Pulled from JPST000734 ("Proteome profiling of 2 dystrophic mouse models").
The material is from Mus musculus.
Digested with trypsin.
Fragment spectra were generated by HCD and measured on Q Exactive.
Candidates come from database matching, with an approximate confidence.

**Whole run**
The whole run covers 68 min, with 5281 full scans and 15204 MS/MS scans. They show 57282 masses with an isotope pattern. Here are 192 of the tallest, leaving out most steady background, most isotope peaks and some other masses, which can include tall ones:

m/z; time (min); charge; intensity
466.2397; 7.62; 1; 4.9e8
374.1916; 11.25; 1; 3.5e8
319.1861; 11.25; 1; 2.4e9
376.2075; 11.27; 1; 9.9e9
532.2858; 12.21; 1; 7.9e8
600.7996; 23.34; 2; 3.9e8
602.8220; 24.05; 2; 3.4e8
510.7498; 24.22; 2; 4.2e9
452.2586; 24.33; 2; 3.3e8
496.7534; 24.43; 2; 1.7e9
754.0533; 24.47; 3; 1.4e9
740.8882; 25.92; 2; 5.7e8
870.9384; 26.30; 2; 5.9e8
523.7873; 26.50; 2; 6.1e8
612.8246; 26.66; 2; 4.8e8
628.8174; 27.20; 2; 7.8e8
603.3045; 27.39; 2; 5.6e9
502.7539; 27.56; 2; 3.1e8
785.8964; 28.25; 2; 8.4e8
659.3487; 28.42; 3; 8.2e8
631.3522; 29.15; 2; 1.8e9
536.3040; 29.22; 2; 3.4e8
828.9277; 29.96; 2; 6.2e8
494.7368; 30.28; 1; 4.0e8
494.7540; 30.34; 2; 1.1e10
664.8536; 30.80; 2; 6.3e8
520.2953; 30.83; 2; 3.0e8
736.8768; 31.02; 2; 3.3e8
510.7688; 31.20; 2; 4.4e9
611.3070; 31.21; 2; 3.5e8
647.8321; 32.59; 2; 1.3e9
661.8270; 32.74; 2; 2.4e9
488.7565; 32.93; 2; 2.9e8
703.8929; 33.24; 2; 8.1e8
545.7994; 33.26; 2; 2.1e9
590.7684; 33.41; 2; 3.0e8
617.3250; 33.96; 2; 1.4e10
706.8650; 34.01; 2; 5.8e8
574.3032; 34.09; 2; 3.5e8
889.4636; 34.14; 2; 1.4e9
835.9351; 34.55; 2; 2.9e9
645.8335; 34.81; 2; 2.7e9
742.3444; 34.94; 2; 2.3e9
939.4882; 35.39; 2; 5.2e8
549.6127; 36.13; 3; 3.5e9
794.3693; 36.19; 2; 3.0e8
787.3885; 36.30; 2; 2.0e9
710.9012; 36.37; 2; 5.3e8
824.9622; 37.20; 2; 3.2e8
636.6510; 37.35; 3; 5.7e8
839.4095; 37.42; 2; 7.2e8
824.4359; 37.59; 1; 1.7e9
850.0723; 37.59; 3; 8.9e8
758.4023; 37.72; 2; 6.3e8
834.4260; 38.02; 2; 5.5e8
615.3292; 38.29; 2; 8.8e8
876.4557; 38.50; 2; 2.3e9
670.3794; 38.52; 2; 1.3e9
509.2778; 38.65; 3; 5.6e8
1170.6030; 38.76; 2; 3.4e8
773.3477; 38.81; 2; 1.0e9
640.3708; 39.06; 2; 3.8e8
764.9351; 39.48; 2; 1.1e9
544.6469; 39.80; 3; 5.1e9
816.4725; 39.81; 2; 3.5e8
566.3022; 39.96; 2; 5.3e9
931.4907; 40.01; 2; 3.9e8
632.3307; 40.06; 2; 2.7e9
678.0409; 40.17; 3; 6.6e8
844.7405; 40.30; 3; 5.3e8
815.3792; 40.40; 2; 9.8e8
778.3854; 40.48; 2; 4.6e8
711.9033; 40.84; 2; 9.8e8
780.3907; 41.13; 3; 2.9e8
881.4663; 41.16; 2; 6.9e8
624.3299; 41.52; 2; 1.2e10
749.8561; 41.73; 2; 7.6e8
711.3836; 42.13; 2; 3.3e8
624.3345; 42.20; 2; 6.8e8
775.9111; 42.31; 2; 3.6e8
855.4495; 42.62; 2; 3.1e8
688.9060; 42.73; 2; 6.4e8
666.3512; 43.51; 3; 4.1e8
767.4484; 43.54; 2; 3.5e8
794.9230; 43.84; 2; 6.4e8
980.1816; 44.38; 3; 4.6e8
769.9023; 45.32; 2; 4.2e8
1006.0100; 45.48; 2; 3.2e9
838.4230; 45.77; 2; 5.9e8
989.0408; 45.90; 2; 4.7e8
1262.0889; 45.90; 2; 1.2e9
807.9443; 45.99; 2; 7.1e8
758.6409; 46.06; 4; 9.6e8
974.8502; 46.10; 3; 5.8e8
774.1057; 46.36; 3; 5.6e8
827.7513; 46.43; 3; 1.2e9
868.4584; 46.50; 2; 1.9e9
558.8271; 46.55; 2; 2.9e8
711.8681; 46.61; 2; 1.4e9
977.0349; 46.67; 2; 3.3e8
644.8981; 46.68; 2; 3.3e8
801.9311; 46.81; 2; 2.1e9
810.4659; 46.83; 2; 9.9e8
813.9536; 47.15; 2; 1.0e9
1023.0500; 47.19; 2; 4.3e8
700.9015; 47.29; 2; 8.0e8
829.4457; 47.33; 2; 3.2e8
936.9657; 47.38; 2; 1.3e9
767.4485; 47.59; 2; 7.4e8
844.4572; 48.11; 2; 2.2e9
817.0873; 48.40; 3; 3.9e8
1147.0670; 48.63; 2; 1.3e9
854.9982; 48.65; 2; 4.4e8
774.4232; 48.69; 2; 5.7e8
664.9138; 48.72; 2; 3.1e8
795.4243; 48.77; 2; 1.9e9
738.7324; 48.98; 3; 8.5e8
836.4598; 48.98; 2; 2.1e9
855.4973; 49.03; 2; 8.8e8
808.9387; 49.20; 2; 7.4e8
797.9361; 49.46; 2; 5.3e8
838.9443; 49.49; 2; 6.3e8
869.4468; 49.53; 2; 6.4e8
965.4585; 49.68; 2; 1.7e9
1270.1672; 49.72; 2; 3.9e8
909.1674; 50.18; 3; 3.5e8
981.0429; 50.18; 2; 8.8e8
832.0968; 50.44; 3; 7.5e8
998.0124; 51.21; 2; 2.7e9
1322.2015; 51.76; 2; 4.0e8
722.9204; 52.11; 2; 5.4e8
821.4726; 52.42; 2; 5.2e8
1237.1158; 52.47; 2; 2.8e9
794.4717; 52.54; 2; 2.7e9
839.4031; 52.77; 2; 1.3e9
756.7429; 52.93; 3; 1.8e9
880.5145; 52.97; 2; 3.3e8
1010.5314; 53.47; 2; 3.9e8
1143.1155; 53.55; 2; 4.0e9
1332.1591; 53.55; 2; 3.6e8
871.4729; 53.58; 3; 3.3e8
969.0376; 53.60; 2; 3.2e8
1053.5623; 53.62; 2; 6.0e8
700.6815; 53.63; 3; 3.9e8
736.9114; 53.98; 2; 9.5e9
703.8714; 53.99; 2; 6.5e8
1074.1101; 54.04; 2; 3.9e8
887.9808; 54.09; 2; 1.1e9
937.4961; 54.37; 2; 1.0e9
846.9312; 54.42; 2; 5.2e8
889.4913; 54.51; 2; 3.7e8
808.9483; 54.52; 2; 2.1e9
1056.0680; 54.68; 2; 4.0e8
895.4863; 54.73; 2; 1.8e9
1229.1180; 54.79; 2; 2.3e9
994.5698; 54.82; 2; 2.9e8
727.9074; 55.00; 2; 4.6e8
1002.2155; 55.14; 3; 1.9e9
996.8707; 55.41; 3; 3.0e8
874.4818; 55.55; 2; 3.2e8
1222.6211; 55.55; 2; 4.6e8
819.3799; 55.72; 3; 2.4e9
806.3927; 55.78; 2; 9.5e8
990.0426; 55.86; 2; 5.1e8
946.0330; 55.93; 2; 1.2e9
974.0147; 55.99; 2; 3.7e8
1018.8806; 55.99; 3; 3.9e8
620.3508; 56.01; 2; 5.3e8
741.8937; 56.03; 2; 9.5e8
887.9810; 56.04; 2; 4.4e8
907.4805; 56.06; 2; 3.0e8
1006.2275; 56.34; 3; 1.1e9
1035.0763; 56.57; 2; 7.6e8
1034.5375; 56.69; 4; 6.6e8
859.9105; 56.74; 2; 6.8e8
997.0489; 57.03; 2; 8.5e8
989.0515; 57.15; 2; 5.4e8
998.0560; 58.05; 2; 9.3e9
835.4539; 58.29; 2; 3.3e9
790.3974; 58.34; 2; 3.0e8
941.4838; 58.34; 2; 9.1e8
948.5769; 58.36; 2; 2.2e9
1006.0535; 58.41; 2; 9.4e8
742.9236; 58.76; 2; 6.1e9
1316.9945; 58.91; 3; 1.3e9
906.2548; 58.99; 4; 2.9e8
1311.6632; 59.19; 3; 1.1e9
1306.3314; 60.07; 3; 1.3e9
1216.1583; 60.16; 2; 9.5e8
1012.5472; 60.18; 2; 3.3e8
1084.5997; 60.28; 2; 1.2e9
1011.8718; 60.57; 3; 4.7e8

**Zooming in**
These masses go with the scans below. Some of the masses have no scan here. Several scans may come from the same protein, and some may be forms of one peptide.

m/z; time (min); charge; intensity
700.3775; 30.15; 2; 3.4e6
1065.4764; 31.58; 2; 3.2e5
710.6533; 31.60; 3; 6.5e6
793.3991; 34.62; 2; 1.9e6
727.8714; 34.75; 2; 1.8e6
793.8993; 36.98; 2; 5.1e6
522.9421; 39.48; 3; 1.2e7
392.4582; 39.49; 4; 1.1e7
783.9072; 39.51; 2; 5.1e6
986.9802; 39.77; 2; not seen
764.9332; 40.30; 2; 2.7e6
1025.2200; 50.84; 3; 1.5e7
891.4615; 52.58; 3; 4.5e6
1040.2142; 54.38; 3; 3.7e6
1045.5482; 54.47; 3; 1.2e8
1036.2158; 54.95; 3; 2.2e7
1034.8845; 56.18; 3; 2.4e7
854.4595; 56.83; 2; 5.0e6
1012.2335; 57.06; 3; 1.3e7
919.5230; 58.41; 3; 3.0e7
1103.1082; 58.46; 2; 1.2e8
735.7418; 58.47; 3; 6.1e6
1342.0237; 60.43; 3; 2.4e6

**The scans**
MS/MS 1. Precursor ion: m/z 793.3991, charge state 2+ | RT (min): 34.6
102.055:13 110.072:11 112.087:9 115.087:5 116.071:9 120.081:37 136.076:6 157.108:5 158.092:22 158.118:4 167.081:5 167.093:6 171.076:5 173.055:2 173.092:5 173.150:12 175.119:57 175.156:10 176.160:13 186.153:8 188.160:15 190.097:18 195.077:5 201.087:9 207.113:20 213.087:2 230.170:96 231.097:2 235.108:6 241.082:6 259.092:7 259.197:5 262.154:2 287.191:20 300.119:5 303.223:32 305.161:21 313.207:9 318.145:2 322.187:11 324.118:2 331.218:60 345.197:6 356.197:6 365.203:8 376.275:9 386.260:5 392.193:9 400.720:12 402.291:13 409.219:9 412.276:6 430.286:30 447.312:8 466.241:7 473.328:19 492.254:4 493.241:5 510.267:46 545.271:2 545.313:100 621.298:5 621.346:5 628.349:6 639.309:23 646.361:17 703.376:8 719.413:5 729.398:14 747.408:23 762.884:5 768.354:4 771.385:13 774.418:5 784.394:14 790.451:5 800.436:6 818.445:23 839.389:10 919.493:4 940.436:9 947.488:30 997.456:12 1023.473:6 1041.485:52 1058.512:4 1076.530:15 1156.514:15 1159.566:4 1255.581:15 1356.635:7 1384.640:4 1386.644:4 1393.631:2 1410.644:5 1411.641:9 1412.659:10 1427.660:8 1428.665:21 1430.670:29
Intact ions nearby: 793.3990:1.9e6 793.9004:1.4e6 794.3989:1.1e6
Fragment matches: 102.06 imm(E); 112.09 imm(R-NH3); 120.08 imm(F); 157.11 y1-H2O; 158.09 y1-NH3; 173.09 internal TA; 175.12 y1; 201.09 internal AE; 207.11 internal SF-CO; 213.09 internal Q[Deamidated]T-H2O; 230.17 cleaved tag; 231.10 internal Q[Deamidated]T; 235.11 internal SF; 241.08 internal EQ[Deamidated]-H2O; 259.09 internal EQ[Deamidated]; 303.22 a1; 305.16 y2-NH3; 322.19 y2; 331.22 b1; 392.19 y3-NH3; 402.29 a2; 409.22 y3; 412.28 b2-H2O; 430.29 b2; 492.25 y4-H2O; 493.24 y4-NH3; 510.27 y4; 545.31 b3; 621.30 y5-H2O; 628.35 b4-H2O; 639.31 y5; 646.36 b4; 719.41 a5; 729.40 b5-H2O; 747.41 b5; 768.35 y6; 784.39 p-H2O^2+; 790.45 a6; 800.44 b6-H2O; 818.45 b6; 839.39 y7; 919.49 a7; 940.44 y8; 947.49 b7; 1023.47 y9-H2O; 1041.49 y9; 1058.51 b8-H2O; 1076.53 b8; 1156.51 y10; 1159.57 b9-H2O; 1255.58 y11
Top candidate: [TMT6plex]-TVDTTAEQ[Deamidated]TSFR (confident, 99%)
Protein: Titin (Ttn, A2ASS6)

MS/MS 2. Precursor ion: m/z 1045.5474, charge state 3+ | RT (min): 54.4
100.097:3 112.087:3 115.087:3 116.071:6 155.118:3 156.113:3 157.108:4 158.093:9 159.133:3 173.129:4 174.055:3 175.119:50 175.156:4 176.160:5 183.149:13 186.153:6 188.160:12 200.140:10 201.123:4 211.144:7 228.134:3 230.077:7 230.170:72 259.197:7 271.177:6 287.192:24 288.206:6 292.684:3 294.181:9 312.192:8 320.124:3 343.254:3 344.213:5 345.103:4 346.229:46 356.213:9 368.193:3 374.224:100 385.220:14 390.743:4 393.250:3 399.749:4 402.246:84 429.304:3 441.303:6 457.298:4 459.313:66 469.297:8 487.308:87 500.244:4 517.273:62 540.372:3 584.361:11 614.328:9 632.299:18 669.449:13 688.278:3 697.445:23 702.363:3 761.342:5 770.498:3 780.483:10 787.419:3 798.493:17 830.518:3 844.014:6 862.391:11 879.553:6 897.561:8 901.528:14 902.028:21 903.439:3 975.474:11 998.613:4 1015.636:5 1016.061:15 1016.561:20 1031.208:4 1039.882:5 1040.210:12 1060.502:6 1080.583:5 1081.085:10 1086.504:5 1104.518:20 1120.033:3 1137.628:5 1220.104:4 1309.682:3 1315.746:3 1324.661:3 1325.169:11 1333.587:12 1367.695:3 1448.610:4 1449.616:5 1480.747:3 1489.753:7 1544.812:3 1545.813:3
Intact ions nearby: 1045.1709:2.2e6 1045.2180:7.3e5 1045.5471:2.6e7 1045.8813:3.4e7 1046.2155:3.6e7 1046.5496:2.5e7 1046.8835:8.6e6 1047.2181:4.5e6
Fragment matches: 112.09 imm(R-NH3); 157.11 y1-H2O; 158.09 y1-NH3; 173.13 internal SL-CO; 175.12 y1; 183.15 internal LP-CO; 200.14 internal NI-CO; 201.12 internal SL; 211.14 internal LP; 228.13 internal NI; 230.08 internal DN; 230.17 cleaved tag; 259.20 a1; 271.18 y2-NH3; 287.19 b1; 288.21 y2; 294.18 internal PIT-H2O; 312.19 internal PIT; 320.12 internal TW[Dioxidation]; 345.10 internal DND; 346.23 a2; 356.21 b2-H2O; 374.22 b2; 385.22 y3-NH3; 402.25 y3; 459.31 a3; 469.30 b3-H2O; 487.31 b3; 500.24 y4-NH3; 517.27 y4; 584.36 b4; 632.30 y5; 669.45 a5; 697.45 b5; 702.36 internal K[TMT6plex]DND; 761.34 y6; 770.50 a6; 780.48 b6-H2O; 798.49 b6; 844.01 b11^2+; 862.39 y7; 879.55 b7-H2O; 897.56 b7; 901.53 b12^2+; 902.03 b12^2+ M+1; 903.44 y13^2+; 975.47 y8; 998.61 b8; 1016.06 b14^2+; 1016.56 b14^2+ M+1; 1060.50 y15-NH3^2+; 1080.58 b15^2+; 1081.09 b15^2+ M+1; 1086.50 y9-H2O; 1104.52 y9; 1309.68 b19^2+; 1324.66 y20^2+; 1333.59 y11; 1448.61 y12; 1449.62 y12 M+1
Top candidate: [TMT6plex]-GSLPITVTW[Dioxidation]LK[TMT6plex]DNDEITEDDNIR (probable, 90%)
Protein: Titin (Ttn, A2ASS6)

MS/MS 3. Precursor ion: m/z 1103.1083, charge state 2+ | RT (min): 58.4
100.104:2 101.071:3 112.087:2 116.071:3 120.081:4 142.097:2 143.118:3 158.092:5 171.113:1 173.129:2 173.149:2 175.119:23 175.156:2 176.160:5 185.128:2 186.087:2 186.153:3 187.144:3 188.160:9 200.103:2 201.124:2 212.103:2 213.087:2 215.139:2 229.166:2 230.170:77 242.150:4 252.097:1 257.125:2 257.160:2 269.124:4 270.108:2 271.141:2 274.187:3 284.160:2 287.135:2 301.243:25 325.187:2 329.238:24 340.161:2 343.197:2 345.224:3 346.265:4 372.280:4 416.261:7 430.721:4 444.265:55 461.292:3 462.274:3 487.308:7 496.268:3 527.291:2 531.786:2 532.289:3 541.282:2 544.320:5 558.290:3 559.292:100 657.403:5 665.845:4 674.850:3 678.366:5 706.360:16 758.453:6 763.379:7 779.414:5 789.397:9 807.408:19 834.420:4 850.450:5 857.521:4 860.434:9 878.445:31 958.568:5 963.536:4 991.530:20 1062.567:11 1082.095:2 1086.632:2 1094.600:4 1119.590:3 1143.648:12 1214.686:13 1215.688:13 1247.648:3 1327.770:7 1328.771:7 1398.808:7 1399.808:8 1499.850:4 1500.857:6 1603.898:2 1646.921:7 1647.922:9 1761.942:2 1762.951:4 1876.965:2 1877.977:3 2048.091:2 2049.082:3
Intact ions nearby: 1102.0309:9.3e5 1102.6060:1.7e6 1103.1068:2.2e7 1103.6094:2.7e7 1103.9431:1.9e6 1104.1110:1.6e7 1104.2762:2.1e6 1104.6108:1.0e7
Fragment matches: 101.07 imm(Q); 112.09 imm(R-NH3); 120.08 imm(F); 143.12 internal AV-CO; 158.09 y1-NH3; 171.11 internal AV; 173.13 internal TV-CO; 175.12 y1; 185.13 internal AL; 186.09 internal GQ; 187.14 internal TL-CO; 200.10 internal QA; 201.12 internal TV; 215.14 internal TL; 230.17 cleaved tag; 242.15 internal LQ; 257.13 internal AGQ; 257.16 y2-NH3; 269.12 internal GQT-H2O; 271.14 internal QAA; 274.19 y2; 287.14 internal GQT; 301.24 a1; 325.19 internal TLQ-H2O; 329.24 b1; 343.20 internal TLQ; 345.22 y3; 416.26 y4; 444.27 b2; 527.29 y5-NH3; 541.28 b3-H2O; 544.32 y5; 559.29 b3; 657.40 y6; 678.37 a4; 706.36 b4; 758.45 y7; 779.41 a5; 789.40 b5-H2O; 807.41 b5; 850.45 a6; 857.52 y8; 860.43 b6-H2O; 878.45 b6; 958.57 y9; 963.54 a7; 991.53 b7; 1062.57 b8; 1086.63 y10; 1094.60 p-NH3^2+; 1119.59 b9; 1143.65 y11; 1214.69 y12; 1215.69 y12 M+1; 1247.65 b10; 1327.77 y13; 1328.77 y13 M+1; 1398.81 y14; 1399.81 y14 M+1; 1499.85 y15; 1500.86 y15 M+1; 1646.92 y16; 1647.92 y16 M+1; 1761.94 y17; 1762.95 y17 M+1; 1876.97 y18; 1877.98 y18 M+1
Top candidate: [TMT6plex]-VDDFTALAGQTVTLQAAVR (confident, 99%)
Protein: Titin (Ttn, A2ASS6)

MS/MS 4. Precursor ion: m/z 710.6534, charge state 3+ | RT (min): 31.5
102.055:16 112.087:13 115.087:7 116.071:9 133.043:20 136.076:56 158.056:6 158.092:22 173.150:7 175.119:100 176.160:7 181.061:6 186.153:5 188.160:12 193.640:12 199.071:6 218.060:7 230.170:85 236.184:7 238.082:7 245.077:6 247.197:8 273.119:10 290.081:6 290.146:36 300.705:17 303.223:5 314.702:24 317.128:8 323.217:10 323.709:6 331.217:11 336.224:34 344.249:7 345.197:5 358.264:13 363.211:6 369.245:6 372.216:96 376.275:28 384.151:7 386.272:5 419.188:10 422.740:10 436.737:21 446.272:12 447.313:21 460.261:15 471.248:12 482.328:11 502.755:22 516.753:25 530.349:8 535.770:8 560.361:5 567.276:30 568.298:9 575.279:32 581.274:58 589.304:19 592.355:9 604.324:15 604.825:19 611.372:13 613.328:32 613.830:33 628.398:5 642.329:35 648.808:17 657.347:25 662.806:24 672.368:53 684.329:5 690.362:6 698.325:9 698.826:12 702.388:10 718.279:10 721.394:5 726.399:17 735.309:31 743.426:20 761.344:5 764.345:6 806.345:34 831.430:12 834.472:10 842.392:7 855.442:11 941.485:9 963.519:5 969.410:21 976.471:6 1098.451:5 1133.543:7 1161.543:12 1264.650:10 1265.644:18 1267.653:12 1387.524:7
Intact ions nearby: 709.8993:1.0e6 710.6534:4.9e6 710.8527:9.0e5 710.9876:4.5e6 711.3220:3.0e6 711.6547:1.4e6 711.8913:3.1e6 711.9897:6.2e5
Fragment matches: 102.06 imm(E); 112.09 imm(R-NH3); 133.04 imm(C(cam)); 136.08 imm(Y); 158.09 y1-NH3; 175.12 y1; 193.64 b1^2+; 218.06 internal C[Carbamidomethyl]G; 230.17 cleaved tag; 245.08 internal ED; 273.12 y2-NH3; 290.08 internal EC[Carbamidomethyl]; 290.15 y2; 314.70 b3^2+; 317.13 internal C[Carbamidomethyl]GV; 363.21 b4-H2O^2+; 372.22 b4^2+; 386.27 b1; 419.19 y3; 436.74 b5^2+; 482.33 b2-NH3; 516.75 b6^2+; 575.28 y5; 581.27 b7^2+; 611.37 b3-NH3; 628.40 b3; 662.81 b8^2+; 698.33 b9^2+; 698.83 b9^2+ M+1; 718.28 y6-NH3; 726.40 b4-NH3; 735.31 y6; 743.43 b4; 806.35 y7; 855.44 b5-NH3; 969.41 y8; 1098.45 y9; 1133.54 a7; 1161.54 b7; 1387.52 y11
Top candidate: [TMT6plex]-RLEDEC[Carbamidomethyl]EYAC[Carbamidomethyl]GVEDR (confident, 99%)
Protein: Titin (Ttn, A2ASS6)

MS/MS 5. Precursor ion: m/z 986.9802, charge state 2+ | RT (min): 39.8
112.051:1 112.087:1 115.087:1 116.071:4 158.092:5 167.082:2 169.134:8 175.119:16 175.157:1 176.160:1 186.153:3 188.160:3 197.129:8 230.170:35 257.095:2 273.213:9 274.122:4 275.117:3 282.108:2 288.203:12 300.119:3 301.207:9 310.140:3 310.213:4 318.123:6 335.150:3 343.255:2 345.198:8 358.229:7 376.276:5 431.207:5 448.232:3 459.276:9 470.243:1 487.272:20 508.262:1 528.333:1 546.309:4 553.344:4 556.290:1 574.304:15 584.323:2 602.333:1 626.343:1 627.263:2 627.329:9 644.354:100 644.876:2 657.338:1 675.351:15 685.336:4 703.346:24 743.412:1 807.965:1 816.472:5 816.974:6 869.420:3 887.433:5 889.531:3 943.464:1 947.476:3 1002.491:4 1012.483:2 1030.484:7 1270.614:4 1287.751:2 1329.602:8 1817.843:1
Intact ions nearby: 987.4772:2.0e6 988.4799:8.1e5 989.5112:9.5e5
Fragment matches: 112.09 imm(R-NH3); 158.09 y1-NH3; 169.13 internal PV-CO; 175.12 y1; 197.13 internal PV; 230.17 cleaved tag; 273.21 a1; 274.12 internal LC[Carbamidomethyl]; 282.11 internal PSD-H2O; 300.12 internal PSD; 301.21 b1; 310.21 internal PVL; 318.12 y2-NH3; 335.15 y2; 358.23 b2; 431.21 y3-NH3; 448.23 y3; 459.28 a3; 470.24 internal PVLC[Carbamidomethyl]; 487.27 b3; 546.31 a4; 556.29 b4-H2O; 574.30 b4; 627.26 internal PSE[Methyl]PSD; 627.33 y5-NH3; 644.35 y5; 675.35 a5; 685.34 b5-H2O; 703.35 b5; 869.42 b7-H2O; 887.43 b7; 943.46 y8; 1002.49 a8; 1012.48 b8-H2O; 1030.48 b8; 1270.61 y11; 1329.60 b11
Top candidate: [TMT6plex]-AGESEPSE[Methyl]PSDPVLC[Carbamidomethyl]R (probable, 90%)
Protein: Titin (Ttn, A2ASS6)

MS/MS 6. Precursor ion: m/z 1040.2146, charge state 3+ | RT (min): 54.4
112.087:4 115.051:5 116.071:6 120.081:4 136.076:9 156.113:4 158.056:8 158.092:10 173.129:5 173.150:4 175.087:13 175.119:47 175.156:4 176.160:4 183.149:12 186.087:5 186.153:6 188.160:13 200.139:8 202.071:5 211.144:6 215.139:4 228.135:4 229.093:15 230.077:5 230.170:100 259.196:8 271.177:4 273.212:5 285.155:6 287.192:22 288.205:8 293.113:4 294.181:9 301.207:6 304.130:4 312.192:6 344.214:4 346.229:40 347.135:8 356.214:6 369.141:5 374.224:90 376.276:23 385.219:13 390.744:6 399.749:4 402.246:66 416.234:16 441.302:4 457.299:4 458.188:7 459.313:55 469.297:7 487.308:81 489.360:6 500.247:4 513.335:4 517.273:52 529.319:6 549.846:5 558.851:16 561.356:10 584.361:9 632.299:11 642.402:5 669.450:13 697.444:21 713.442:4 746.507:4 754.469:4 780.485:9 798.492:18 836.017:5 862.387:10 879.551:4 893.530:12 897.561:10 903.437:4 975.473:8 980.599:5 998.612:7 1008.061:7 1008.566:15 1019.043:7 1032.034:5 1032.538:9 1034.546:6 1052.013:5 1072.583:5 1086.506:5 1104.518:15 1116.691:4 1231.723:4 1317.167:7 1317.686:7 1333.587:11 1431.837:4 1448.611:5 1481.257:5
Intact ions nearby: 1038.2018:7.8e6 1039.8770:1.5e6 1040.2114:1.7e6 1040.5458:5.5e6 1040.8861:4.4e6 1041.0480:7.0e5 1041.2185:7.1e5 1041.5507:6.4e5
Compared with scan 2, this peptide measures about 16.00 Da lighter. Shared peaks include that scan's y4, y5, y7, y8, y9, y11, y12 and y13^2+. Moved by the same mass, divided by the ion's charge: scan 2's b11^2+ to 836.02, b12^2+ to 893.53, b14^2+ to 1008.06, b15^2+ to 1072.58.
Fragment matches: 112.09 imm(R-NH3); 158.09 y1-NH3; 175.12 y1; 183.15 internal LP-CO; 200.14 internal NI-CO; 211.14 internal LP; 215.14 internal IT; 228.14 internal NI; 230.08 internal DN; 230.17 cleaved tag; 259.20 a1; 271.18 y2-NH3; 287.19 b1; 288.21 y2; 294.18 internal PIT-H2O; 304.13 internal TW[Oxidation]; 312.19 internal PIT; 346.23 a2; 356.21 b2-H2O; 374.22 b2; 385.22 y3-NH3; 402.25 y3; 458.19 internal DDNI; 459.31 a3; 469.30 b3-H2O; 487.31 b3; 500.25 y4-NH3; 517.27 y4; 584.36 b4; 632.30 y5; 669.45 a5; 697.44 b5; 780.49 b6-H2O; 798.49 b6; 836.02 b11^2+; 862.39 y7; 879.55 b7-H2O; 893.53 b12^2+; 897.56 b7; 903.44 y13^2+; 975.47 y8; 980.60 b8-H2O; 998.61 b8; 1008.06 b14^2+; 1008.57 b14^2+ M+1; 1034.55 p-NH3^3+; 1052.01 y15-H2O^2+; 1072.58 b15^2+; 1086.51 y9-H2O; 1104.52 y9; 1333.59 y11; 1448.61 y12
Top candidate: [TMT6plex]-GSLPITVTW[Oxidation]LK[TMT6plex]DNDEITEDDNIR (likely, 75%)
Protein: Titin (Ttn, A2ASS6), if the peptide is right

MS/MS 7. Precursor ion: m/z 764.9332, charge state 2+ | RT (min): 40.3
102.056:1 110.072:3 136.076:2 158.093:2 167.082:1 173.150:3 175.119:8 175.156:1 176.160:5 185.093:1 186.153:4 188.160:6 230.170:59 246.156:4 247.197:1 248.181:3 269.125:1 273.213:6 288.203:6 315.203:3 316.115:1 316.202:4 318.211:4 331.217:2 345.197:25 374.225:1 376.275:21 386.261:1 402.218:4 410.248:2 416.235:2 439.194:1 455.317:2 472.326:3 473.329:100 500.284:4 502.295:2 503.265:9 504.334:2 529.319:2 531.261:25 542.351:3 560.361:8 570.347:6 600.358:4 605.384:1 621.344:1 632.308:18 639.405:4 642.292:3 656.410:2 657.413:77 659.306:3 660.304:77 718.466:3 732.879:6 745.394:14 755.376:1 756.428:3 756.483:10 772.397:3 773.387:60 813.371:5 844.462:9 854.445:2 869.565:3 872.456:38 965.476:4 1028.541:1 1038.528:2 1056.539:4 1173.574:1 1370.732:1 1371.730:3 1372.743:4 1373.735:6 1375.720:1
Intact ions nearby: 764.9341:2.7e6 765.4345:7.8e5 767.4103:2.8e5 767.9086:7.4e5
Fragment matches: 102.06 imm(E); 167.08 internal PS-H2O; 185.09 internal PS; 230.17 cleaved tag; 316.12 internal GEE; 345.20 b1; 374.23 a2; 376.28 y1; 402.22 b2; 455.32 y2-H2O; 473.33 y2; 503.27 a3; 531.26 b3; 542.35 y3-H2O; 560.36 y3; 632.31 a4; 639.41 y4-H2O; 642.29 b4-H2O; 657.41 y4; 660.30 b4; 745.39 a5; 755.38 b5-H2O; 756.43 p-NH3^2+; 756.48 y5; 773.39 b5; 844.46 a6; 854.45 b6-H2O; 869.57 y6; 872.46 b6; 1028.54 a8; 1038.53 b8-H2O; 1056.54 b8
Top candidate: [TMT6plex]-DGEEIVPSPK[TMT6plex] (confident, 99%)
Protein: Titin (Ttn, A2ASS6)

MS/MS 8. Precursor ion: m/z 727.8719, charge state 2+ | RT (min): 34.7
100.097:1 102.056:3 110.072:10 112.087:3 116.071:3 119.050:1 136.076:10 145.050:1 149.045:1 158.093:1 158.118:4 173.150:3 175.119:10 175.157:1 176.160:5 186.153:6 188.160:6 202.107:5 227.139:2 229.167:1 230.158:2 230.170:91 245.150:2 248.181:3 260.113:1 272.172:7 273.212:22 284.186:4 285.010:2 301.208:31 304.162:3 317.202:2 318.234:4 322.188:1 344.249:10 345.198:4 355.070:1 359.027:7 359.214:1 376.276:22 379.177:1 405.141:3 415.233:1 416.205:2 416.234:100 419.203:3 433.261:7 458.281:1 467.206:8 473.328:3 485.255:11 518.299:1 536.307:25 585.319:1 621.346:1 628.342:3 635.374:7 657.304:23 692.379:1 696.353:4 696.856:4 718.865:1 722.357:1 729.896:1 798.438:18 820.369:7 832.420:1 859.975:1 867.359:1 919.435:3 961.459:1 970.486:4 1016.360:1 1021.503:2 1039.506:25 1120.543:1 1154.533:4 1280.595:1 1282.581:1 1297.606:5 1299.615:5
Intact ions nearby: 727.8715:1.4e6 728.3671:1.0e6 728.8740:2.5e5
Fragment matches: 136.08 imm(Y); 230.17 cleaved tag; 273.21 a1; 301.21 b1; 376.28 y1; 405.14 internal S[Dehydrated]GDY; 416.23 b2; 485.26 b3; 518.30 y2-H2O; 536.31 y2; 635.37 y3; 657.30 b5; 718.87 p-H2O^2+; 798.44 y4; 820.37 b6; 919.44 b7; 970.49 y6; 1021.50 y7-H2O; 1039.51 y7; 1154.53 y8
Top candidate: [TMT6plex]-ADS[Dehydrated]GDYVC[Carbamidomethyl]K[TMT6plex] (probable, 85%)
Protein: Titin (Ttn, A2ASS6)

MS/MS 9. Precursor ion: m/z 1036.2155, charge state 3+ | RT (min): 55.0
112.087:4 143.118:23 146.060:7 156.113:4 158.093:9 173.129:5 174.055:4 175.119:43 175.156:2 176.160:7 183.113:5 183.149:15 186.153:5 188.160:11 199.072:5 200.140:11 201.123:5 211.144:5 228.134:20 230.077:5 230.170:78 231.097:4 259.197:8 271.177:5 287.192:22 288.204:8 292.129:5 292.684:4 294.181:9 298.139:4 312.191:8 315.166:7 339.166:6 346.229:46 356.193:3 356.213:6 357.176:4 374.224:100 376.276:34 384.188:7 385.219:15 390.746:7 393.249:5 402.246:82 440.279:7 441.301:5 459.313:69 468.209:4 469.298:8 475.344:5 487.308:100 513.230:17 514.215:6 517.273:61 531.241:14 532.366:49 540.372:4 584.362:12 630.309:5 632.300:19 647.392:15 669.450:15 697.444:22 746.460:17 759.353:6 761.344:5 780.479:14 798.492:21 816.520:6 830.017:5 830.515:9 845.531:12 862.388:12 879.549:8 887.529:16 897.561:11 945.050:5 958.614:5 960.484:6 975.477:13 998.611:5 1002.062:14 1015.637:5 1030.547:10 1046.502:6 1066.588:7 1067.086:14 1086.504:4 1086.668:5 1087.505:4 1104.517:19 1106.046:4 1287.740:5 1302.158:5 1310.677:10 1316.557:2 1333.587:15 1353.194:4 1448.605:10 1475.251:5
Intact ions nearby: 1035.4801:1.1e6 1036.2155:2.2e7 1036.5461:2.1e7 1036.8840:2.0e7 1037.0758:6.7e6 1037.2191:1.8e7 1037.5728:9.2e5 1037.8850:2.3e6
Relative to scan 2, this peptide measures about 28.00 Da lighter. The peaks in common include scan 2's y4, y5, y6, y7, y8, y9, y11 and y12. Shifted by that mass, divided by the ion's charge: scan 2's b11^2+ to 830.02, b12^2+ to 887.53, b14^2+ to 1002.06, b15^2+ to 1066.59, y20^2+ to 1310.68.
Fragment matches: 112.09 imm(R-NH3); 158.09 y1-NH3; 173.13 internal SL-CO; 175.12 y1; 183.11 internal SL-H2O; 183.15 internal LP-CO; 200.14 internal NI-CO; 201.12 internal SL; 211.14 internal LP; 228.13 internal NI; 230.08 internal DN; 230.17 cleaved tag; 231.10 internal TE; 259.20 a1; 271.18 y2-NH3; 287.19 b1; 288.20 y2; 292.13 internal TW[Trp->Kynurenin]; 294.18 internal PIT-H2O; 312.19 internal PIT; 346.23 a2; 356.21 b2-H2O; 374.22 b2; 385.22 y3-NH3; 402.25 y3; 459.31 a3; 469.30 b3-H2O; 487.31 b3; 517.27 y4; 584.36 b4; 632.30 y5; 669.45 a5; 697.44 b5; 761.34 y6; 780.48 b6-H2O; 798.49 b6; 830.02 b11^2+; 830.52 b11^2+ M+1; 862.39 y7; 879.55 b7-H2O; 887.53 b12^2+; 897.56 b7; 975.48 y8; 998.61 b8; 1002.06 b14^2+; 1030.55 p-NH3^3+; 1046.50 y15-NH3^2+; 1066.59 b15^2+; 1067.09 b15^2+ M+1; 1086.50 y9-H2O; 1087.51 y9-H2O M+1; 1104.52 y9; 1302.16 y20-NH3^2+; 1310.68 y20^2+; 1316.56 y11-NH3; 1333.59 y11; 1353.19 b20^2+; 1448.61 y12
Top candidate: [TMT6plex]-GSLPITVTW[Trp->Kynurenin]LK[TMT6plex]DNDEITEDDNIR (probable, 90%)
Protein: Titin (Ttn, A2ASS6)

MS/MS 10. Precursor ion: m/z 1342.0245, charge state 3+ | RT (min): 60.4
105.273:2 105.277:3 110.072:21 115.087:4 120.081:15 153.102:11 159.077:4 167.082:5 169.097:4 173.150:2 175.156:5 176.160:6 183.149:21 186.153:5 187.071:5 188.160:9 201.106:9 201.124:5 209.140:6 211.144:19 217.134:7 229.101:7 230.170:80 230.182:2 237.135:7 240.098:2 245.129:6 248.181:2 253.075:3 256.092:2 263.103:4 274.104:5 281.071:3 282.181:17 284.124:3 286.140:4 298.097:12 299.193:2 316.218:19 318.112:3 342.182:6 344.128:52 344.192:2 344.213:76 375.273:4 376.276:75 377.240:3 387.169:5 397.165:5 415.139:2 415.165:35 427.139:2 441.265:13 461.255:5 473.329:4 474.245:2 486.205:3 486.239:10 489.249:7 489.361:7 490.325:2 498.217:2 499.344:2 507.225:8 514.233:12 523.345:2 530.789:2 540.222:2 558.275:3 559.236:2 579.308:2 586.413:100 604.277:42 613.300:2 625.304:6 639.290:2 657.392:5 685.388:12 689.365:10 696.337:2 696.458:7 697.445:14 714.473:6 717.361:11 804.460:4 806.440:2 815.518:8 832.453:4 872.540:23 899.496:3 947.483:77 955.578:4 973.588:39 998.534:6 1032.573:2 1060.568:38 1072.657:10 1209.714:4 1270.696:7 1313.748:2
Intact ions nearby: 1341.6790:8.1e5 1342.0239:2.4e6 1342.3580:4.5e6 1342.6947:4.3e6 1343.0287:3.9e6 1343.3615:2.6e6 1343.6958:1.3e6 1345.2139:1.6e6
Fragment matches: 110.07 imm(H); 120.08 imm(F); 159.08 internal SA; 169.10 internal AP; 183.15 internal IP-CO; 187.07 internal DA; 201.11 internal PM-CO; 201.12 internal VT; 209.14 internal HV-CO; 211.14 internal IP; 217.13 internal PF-CO; 229.10 internal PM; 230.17 cleaved tag; 237.14 internal HV; 245.13 internal PF; 256.09 internal GES-H2O; 263.10 internal FD; 274.10 internal GES; 282.18 internal PLA; 286.14 internal DAV; 298.10 internal C[Carbamidomethyl]H; 316.22 a1; 318.11 internal MDA; 342.18 internal PPF; 344.13 internal PMD; 344.21 b1; 376.28 y1; 397.17 internal C[Carbamidomethyl]HV; 415.17 internal APMD; 427.14 internal EC[Carbamidomethyl]H; 441.27 b2; 489.25 internal PPFF; 489.36 y2; 498.22 internal C[Carbamidomethyl]HVT; 507.23 internal PFFD; 514.23 internal PMDAV; 540.22 internal LEC[Carbamidomethyl]H; 586.41 y3; 604.28 internal PPFFD; 613.30 internal PMDAVV; 625.30 internal PLAPMD; 657.39 a4; 685.39 b4; 696.46 y4-H2O; 697.45 y4-NH3; 714.47 y4; 717.36 internal PPFFDI; 804.46 a5; 806.44 y12^2+; 815.52 y5; 832.45 b5; 872.54 y6; 947.48 b6; 955.58 y7-H2O; 973.59 y7; 1032.57 a7; 1060.57 b7; 1072.66 y8; 1209.71 y9; 1270.70 b9
Top candidate: [TMT6plex]-NPPFFDIPLAPMDAVVGESADLEC[Carbamidomethyl]HVTGTQPIK[TMT6plex] (confident, 99%)
Protein: Titin (Ttn, A2ASS6)

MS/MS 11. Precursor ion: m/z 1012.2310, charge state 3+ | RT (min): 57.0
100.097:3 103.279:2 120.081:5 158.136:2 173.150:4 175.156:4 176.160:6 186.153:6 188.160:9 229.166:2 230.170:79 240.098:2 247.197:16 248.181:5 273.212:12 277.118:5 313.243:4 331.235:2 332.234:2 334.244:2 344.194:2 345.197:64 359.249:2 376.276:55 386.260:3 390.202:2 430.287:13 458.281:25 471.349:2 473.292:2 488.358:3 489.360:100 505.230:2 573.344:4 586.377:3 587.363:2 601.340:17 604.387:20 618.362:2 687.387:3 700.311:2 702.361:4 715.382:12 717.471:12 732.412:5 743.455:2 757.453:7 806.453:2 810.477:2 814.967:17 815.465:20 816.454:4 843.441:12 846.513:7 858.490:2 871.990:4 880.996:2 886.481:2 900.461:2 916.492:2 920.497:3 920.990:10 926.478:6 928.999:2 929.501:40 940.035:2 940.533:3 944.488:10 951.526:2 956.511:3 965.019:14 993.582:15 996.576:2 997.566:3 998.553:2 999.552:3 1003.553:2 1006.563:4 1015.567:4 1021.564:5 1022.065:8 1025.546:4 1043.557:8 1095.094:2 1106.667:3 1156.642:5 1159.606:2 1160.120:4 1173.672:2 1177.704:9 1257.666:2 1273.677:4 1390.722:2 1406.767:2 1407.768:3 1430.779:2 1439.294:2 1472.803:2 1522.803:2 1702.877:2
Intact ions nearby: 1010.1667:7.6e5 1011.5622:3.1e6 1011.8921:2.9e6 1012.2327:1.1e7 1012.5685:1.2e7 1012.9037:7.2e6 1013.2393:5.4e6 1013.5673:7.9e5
Fragment matches: 120.08 imm(F); 230.17 cleaved tag; 277.12 internal FE; 345.20 b1; 359.25 y1-NH3; 376.28 y1; 390.20 internal IFE; 430.29 a2; 458.28 b2; 471.35 y2-H2O; 473.29 internal K[TMT6plex]D; 489.36 y2; 505.23 internal FEID; 573.34 a3; 586.38 y3-H2O; 587.36 y3-NH3; 601.34 b3; 604.39 y3; 687.39 a4; 702.36 internal K[TMT6plex]DND; 715.38 b4; 717.47 y4; 757.45 b9^2+; 806.45 b10-NH3^2+; 814.97 b10^2+; 815.47 b10^2+ M+1; 843.44 b5; 846.51 y5; 871.99 b11^2+; 916.49 a6; 920.50 b12-H2O^2+; 920.99 b12-NH3^2+; 926.48 b6-H2O; 929.50 b12^2+; 940.04 y12^2+; 940.53 y12^2+ M+1; 944.49 b6; 956.51 b13-NH3^2+; 965.02 b13^2+; 993.58 y6; 996.58 y13^2+; 1006.56 p-NH3^3+; 1015.57 a7; 1021.56 b14^2+; 1022.07 b14^2+ M+1; 1025.55 b7-H2O; 1043.56 b7; 1095.09 b15^2+; 1106.67 y7; 1156.64 b8; 1177.70 y8; 1273.68 b18^2+; 1406.77 y10; 1407.77 y10 M+1
Top candidate: [TMT6plex]-DIE[Methyl]NQTVLK[TMT6plex]DNDAIFEIDIK[TMT6plex] (probable, 90%)
Protein: Titin (Ttn, A2ASS6)

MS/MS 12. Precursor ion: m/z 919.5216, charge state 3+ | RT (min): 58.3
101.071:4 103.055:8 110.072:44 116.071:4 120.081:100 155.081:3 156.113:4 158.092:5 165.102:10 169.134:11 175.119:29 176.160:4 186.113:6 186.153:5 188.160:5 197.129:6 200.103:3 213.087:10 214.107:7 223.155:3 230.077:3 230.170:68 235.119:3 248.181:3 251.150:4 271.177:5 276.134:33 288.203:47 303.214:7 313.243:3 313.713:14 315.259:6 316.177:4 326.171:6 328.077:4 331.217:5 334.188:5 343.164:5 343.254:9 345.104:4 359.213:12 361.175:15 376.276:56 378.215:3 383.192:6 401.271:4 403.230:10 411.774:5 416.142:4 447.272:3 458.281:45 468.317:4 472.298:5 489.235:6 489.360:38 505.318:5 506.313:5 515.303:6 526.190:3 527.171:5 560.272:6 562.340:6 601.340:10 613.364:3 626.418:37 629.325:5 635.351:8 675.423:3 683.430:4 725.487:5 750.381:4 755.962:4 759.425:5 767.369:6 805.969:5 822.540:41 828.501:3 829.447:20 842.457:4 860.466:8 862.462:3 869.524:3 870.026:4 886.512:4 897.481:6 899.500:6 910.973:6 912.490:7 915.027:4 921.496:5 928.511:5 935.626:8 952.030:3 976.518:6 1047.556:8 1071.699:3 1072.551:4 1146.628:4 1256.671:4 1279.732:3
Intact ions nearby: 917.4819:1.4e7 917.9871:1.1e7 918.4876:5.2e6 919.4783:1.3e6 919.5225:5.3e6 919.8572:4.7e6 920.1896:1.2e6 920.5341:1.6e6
Fragment matches: 120.08 imm(F); 158.09 y1-NH3; 175.12 y1; 230.17 cleaved tag; 326.17 internal VPE; 331.22 a1; 359.21 b1; 403.23 y2; 472.30 b2; 601.34 b3; 629.33 y4; 683.43 internal PLK[TMT6plex]D; 805.97 y11^2+; 829.45 b5; 915.03 b12^2+; 928.51 y7; 976.52 b6; 1047.56 b7; 1146.63 b8
Top candidate: [TMT6plex]-EIELDFAVPLK[TMT6plex]DVTVPEK[Succinyl]R (possible, 60%)
Protein: Titin (Ttn, A2ASS6), if the peptide is right

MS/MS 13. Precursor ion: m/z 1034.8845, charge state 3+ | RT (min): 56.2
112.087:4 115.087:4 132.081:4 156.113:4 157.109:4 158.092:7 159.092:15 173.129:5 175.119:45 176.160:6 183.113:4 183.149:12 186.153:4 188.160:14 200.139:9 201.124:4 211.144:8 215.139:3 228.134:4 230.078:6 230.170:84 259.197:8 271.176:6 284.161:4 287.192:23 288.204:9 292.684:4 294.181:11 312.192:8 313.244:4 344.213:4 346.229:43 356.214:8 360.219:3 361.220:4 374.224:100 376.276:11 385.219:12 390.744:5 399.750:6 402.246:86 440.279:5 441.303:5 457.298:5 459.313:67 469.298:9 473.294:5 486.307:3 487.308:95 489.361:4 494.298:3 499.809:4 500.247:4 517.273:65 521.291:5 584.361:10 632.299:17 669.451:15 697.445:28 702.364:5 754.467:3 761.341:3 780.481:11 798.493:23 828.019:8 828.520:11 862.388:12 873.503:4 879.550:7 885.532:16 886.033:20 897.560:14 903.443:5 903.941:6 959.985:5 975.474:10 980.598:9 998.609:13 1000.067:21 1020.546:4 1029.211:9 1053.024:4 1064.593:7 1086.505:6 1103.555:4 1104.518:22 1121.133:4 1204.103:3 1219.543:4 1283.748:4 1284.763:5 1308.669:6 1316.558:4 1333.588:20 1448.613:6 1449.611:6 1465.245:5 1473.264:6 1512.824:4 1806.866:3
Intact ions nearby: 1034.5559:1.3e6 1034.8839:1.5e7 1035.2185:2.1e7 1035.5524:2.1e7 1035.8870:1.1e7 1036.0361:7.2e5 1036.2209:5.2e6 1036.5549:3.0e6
Compared with scan 9, the neutral mass is about 3.99 Da lighter. The peaks in common include scan 9's y4, y5, y6, y7, y8, y9, y11 and y12. Moved by the same mass, divided by the ion's charge: scan 9's b11^2+ to 828.02, b12^2+ to 885.53, b14^2+ to 1000.07, b15^2+ to 1064.59, y20^2+ to 1308.67.
Fragment matches: 112.09 imm(R-NH3); 157.11 y1-H2O; 158.09 y1-NH3; 159.09 imm(W); 173.13 internal SL-CO; 175.12 y1; 183.11 internal SL-H2O; 183.15 internal LP-CO; 200.14 internal NI-CO; 201.12 internal SL; 211.14 internal LP; 215.14 internal IT; 228.13 internal NI; 230.08 internal DN; 230.17 cleaved tag; 259.20 a1; 271.18 y2-NH3; 287.19 b1; 288.20 y2; 294.18 internal PIT-H2O; 312.19 internal PIT; 346.23 a2; 356.21 b2-H2O; 374.22 b2; 385.22 y3-NH3; 402.25 y3; 459.31 a3; 469.30 b3-H2O; 473.29 internal K[TMT6plex]D; 487.31 b3; 500.25 y4-NH3; 517.27 y4; 584.36 b4; 632.30 y5; 669.45 a5; 697.45 b5; 702.36 internal K[TMT6plex]DND; 761.34 y6; 780.48 b6-H2O; 798.49 b6; 828.02 b11^2+; 828.52 b11^2+ M+1; 862.39 y7; 879.55 b7-H2O; 885.53 b12^2+; 886.03 b12^2+ M+1; 897.56 b7; 903.44 y13^2+; 903.94 y13^2+ M+1; 959.99 y14^2+; 975.47 y8; 980.60 b8-H2O; 998.61 b8; 1000.07 b14^2+; 1029.21 p-NH3^3+; 1053.02 y15^2+; 1064.59 b15^2+; 1086.51 y9-H2O; 1103.56 y16^2+; 1104.52 y9; 1121.13 b16^2+; 1219.54 y10; 1308.67 y20^2+; 1316.56 y11-NH3; 1333.59 y11; 1448.61 y12; 1449.61 y12 M+1
Top candidate: [TMT6plex]-GSLPITVTWLK[TMT6plex]DNDEITEDDNIR (confident, 99%)
Protein: Titin (Ttn, A2ASS6)

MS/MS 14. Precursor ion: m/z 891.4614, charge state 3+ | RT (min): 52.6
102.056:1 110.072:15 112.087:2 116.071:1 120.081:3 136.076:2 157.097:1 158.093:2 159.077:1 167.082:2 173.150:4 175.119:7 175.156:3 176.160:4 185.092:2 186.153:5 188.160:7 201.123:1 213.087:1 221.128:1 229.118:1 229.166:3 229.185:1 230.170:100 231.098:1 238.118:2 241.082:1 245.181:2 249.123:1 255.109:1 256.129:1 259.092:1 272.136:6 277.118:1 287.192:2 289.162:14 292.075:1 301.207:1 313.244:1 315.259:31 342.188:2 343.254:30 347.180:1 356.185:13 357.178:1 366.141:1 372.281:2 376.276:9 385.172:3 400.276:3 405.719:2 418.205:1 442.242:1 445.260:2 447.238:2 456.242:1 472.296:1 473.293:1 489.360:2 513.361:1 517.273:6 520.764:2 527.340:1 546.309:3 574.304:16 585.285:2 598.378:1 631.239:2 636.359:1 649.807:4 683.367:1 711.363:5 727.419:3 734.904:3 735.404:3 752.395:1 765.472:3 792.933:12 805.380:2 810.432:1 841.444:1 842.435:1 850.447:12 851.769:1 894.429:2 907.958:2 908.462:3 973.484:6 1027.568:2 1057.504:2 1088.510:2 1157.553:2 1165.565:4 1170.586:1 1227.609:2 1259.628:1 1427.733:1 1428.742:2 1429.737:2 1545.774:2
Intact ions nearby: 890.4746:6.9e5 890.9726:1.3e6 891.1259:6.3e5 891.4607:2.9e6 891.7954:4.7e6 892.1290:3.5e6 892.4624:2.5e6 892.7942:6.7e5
Fragment matches: 102.06 imm(E); 112.09 imm(R-NH3); 120.08 imm(F); 136.08 imm(Y); 158.09 y1-NH3; 175.12 y1; 230.17 cleaved tag; 238.12 internal PSA-H2O; 256.13 internal PSA; 272.14 y2-NH3; 289.16 y2; 315.26 a1; 343.25 b1; 385.17 internal PSAE; 418.21 y3; 517.27 y4; 527.34 b3; 598.38 b4; 631.24 internal PSAEMN[Deamidated]; 727.42 b5; 792.93 y11^2+; 841.44 y12-H2O^2+; 850.45 y12^2+; 894.43 y7; 907.96 y13^2+; 908.46 y13^2+ M+1; 973.48 b7; 1057.50 y8; 1088.51 b8; 1165.57 y18^2+; 1170.59 y9; 1227.61 y10; 1428.74 b9-NH3; 1429.74 b9-NH3 M+1
Top candidate: [TMT6plex]-IPSAEMN[Deamidated]DK[TMT6plex]GLYTFEVENR (confident, 99%)
Protein: Titin (Ttn, A2ASS6)

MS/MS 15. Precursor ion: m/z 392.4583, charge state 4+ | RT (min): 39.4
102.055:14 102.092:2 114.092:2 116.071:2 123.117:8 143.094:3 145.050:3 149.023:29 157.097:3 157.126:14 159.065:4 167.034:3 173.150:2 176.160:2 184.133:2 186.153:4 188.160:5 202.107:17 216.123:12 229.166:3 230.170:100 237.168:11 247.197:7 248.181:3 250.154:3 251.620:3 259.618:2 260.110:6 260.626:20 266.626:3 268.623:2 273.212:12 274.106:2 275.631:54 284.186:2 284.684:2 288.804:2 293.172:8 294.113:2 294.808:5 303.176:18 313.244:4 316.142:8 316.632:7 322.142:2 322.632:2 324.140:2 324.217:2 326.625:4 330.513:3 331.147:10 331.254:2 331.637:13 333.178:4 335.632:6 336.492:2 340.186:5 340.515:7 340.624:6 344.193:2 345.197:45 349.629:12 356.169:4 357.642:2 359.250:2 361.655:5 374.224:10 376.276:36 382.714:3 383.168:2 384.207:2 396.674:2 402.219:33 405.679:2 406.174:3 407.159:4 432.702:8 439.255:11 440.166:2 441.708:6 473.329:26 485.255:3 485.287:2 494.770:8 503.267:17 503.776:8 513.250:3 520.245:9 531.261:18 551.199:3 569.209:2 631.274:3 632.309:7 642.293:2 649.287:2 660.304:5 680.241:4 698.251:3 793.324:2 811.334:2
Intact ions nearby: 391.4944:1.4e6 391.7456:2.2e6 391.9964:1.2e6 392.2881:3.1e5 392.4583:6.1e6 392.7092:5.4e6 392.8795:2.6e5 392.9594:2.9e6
Compared with scan 7, the neutral mass is about 37.95 Da heavier. Shared peaks include scan 7's b1, b2, y1 and y2. Shifted by that mass: that scan's b3 to 569.21, b4 to 698.25, b5 to 811.33.
Fragment matches: 102.06 imm(E); 230.17 cleaved tag; 237.17 y2^2+; 345.20 b1; 359.25 y1-NH3; 374.22 a2; 376.28 y1; 384.21 b2-H2O; 402.22 b2; 439.26 internal EIVP; 473.33 y2; 551.20 b3-H2O; 569.21 b3; 680.24 b4-H2O; 698.25 b4; 793.32 b5-H2O; 811.33 b5
Top candidate: [TMT6plex]-DGEEIVPSPK[TMT6plex] with a calcium ion in place of two protons (+37.947 Da); the site is not settled (probable, 90%)
Protein: Titin (Ttn, A2ASS6)

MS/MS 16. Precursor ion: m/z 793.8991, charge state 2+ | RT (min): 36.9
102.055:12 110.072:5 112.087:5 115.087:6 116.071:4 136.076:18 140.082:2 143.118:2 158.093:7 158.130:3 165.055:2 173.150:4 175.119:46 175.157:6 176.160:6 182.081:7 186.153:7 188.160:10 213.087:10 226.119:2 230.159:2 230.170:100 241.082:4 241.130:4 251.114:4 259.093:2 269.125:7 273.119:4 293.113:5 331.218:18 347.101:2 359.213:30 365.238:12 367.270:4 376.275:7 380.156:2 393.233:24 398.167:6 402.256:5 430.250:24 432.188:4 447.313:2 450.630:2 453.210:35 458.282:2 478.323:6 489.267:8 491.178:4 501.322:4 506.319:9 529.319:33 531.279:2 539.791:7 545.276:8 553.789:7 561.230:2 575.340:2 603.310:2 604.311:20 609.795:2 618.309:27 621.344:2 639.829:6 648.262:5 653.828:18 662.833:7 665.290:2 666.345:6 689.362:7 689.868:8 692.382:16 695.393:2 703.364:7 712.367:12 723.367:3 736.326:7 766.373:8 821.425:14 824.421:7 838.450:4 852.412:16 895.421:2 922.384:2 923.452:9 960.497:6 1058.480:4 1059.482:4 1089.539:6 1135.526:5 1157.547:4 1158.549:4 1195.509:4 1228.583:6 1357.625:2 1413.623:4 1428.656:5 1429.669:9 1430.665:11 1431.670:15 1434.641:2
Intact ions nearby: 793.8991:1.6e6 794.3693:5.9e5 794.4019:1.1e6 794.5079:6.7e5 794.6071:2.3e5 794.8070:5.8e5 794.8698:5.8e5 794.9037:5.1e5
Fragment matches: 102.06 imm(E); 112.09 imm(R-NH3); 136.08 imm(Y); 182.08 y1; 230.17 cleaved tag; 331.22 a1; 359.21 b1; 402.26 a2; 430.25 b2; 489.27 b6^2+; 501.32 a3; 529.32 b3; 545.28 b7-NH3^2+; 553.79 b7^2+; 609.80 b8-NH3^2+; 618.31 b8^2+; 653.83 b9^2+; 692.38 b4; 703.36 b10^2+; 766.37 y6; 821.43 b5; 895.42 y7; 960.50 b6-NH3; 1058.48 y8; 1059.48 y8 M+1; 1089.54 b7-NH3; 1157.55 y9; 1158.55 y9 M+1; 1228.58 y10
Top candidate: [TMT6plex]-EAVYEREEAVY (confident, 99%)
Protein: Titin (Ttn, A2ASS6)

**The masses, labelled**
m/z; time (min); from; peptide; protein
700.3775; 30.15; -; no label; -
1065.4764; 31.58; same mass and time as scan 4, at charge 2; [TMT6plex]-RLEDEC[Carbamidomethyl]EYAC[Carbamidomethyl]GVEDR; Ttn
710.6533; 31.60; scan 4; [TMT6plex]-RLEDEC[Carbamidomethyl]EYAC[Carbamidomethyl]GVEDR; Ttn
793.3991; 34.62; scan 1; [TMT6plex]-TVDTTAEQ[Deamidated]TSFR; Ttn
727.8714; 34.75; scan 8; [TMT6plex]-ADS[Dehydrated]GDYVC[Carbamidomethyl]K[TMT6plex]; Ttn
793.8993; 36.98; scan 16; [TMT6plex]-EAVYEREEAVY; Ttn
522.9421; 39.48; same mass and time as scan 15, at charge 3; [TMT6plex]-DGEEIVPSPK[TMT6plex] with a calcium ion in place of two protons (+37.947 Da); the site is not settled; Ttn
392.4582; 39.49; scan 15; [TMT6plex]-DGEEIVPSPK[TMT6plex] with a calcium ion in place of two protons (+37.947 Da); the site is not settled; Ttn
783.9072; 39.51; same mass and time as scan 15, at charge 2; [TMT6plex]-DGEEIVPSPK[TMT6plex] with a calcium ion in place of two protons (+37.947 Da); the site is not settled; Ttn
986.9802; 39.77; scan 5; [TMT6plex]-AGESEPSE[Methyl]PSDPVLC[Carbamidomethyl]R; Ttn
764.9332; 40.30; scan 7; [TMT6plex]-DGEEIVPSPK[TMT6plex]; Ttn
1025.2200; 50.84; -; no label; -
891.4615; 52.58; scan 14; [TMT6plex]-IPSAEMN[Deamidated]DK[TMT6plex]GLYTFEVENR; Ttn
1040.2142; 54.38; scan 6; [TMT6plex]-GSLPITVTW[Oxidation]LK[TMT6plex]DNDEITEDDNIR (uncertain); Ttn, if the peptide is right
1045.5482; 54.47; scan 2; [TMT6plex]-GSLPITVTW[Dioxidation]LK[TMT6plex]DNDEITEDDNIR; Ttn
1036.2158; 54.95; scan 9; [TMT6plex]-GSLPITVTW[Trp->Kynurenin]LK[TMT6plex]DNDEITEDDNIR; Ttn
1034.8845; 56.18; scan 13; [TMT6plex]-GSLPITVTWLK[TMT6plex]DNDEITEDDNIR; Ttn
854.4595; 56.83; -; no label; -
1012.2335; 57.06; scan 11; [TMT6plex]-DIE[Methyl]NQTVLK[TMT6plex]DNDAIFEIDIK[TMT6plex]; Ttn
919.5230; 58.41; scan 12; [TMT6plex]-EIELDFAVPLK[TMT6plex]DVTVPEK[Succinyl]R (uncertain); Ttn, if the peptide is right
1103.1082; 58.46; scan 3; [TMT6plex]-VDDFTALAGQTVTLQAAVR; Ttn
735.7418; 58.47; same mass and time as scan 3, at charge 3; [TMT6plex]-VDDFTALAGQTVTLQAAVR; Ttn
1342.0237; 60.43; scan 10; [TMT6plex]-NPPFFDIPLAPMDAVVGESADLEC[Carbamidomethyl]HVTGTQPIK[TMT6plex]; Ttn

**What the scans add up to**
- Scans 1, 2, 3, 4, 5, 7, 8, 9, 10, 11, 13, 14, 15 and 16: 11 peptides of Titin (Ttn, A2ASS6). These scans cover residues 4818-4836, 5399-5421, 7592-7610, 9039-9071, 9299-9307, 9549-9568, 9941-9951, 13486-13495, 14674-14688, 14833-14844 and 15852-15867 of its 35213 residues. Scans 6 and 12 may belong here too.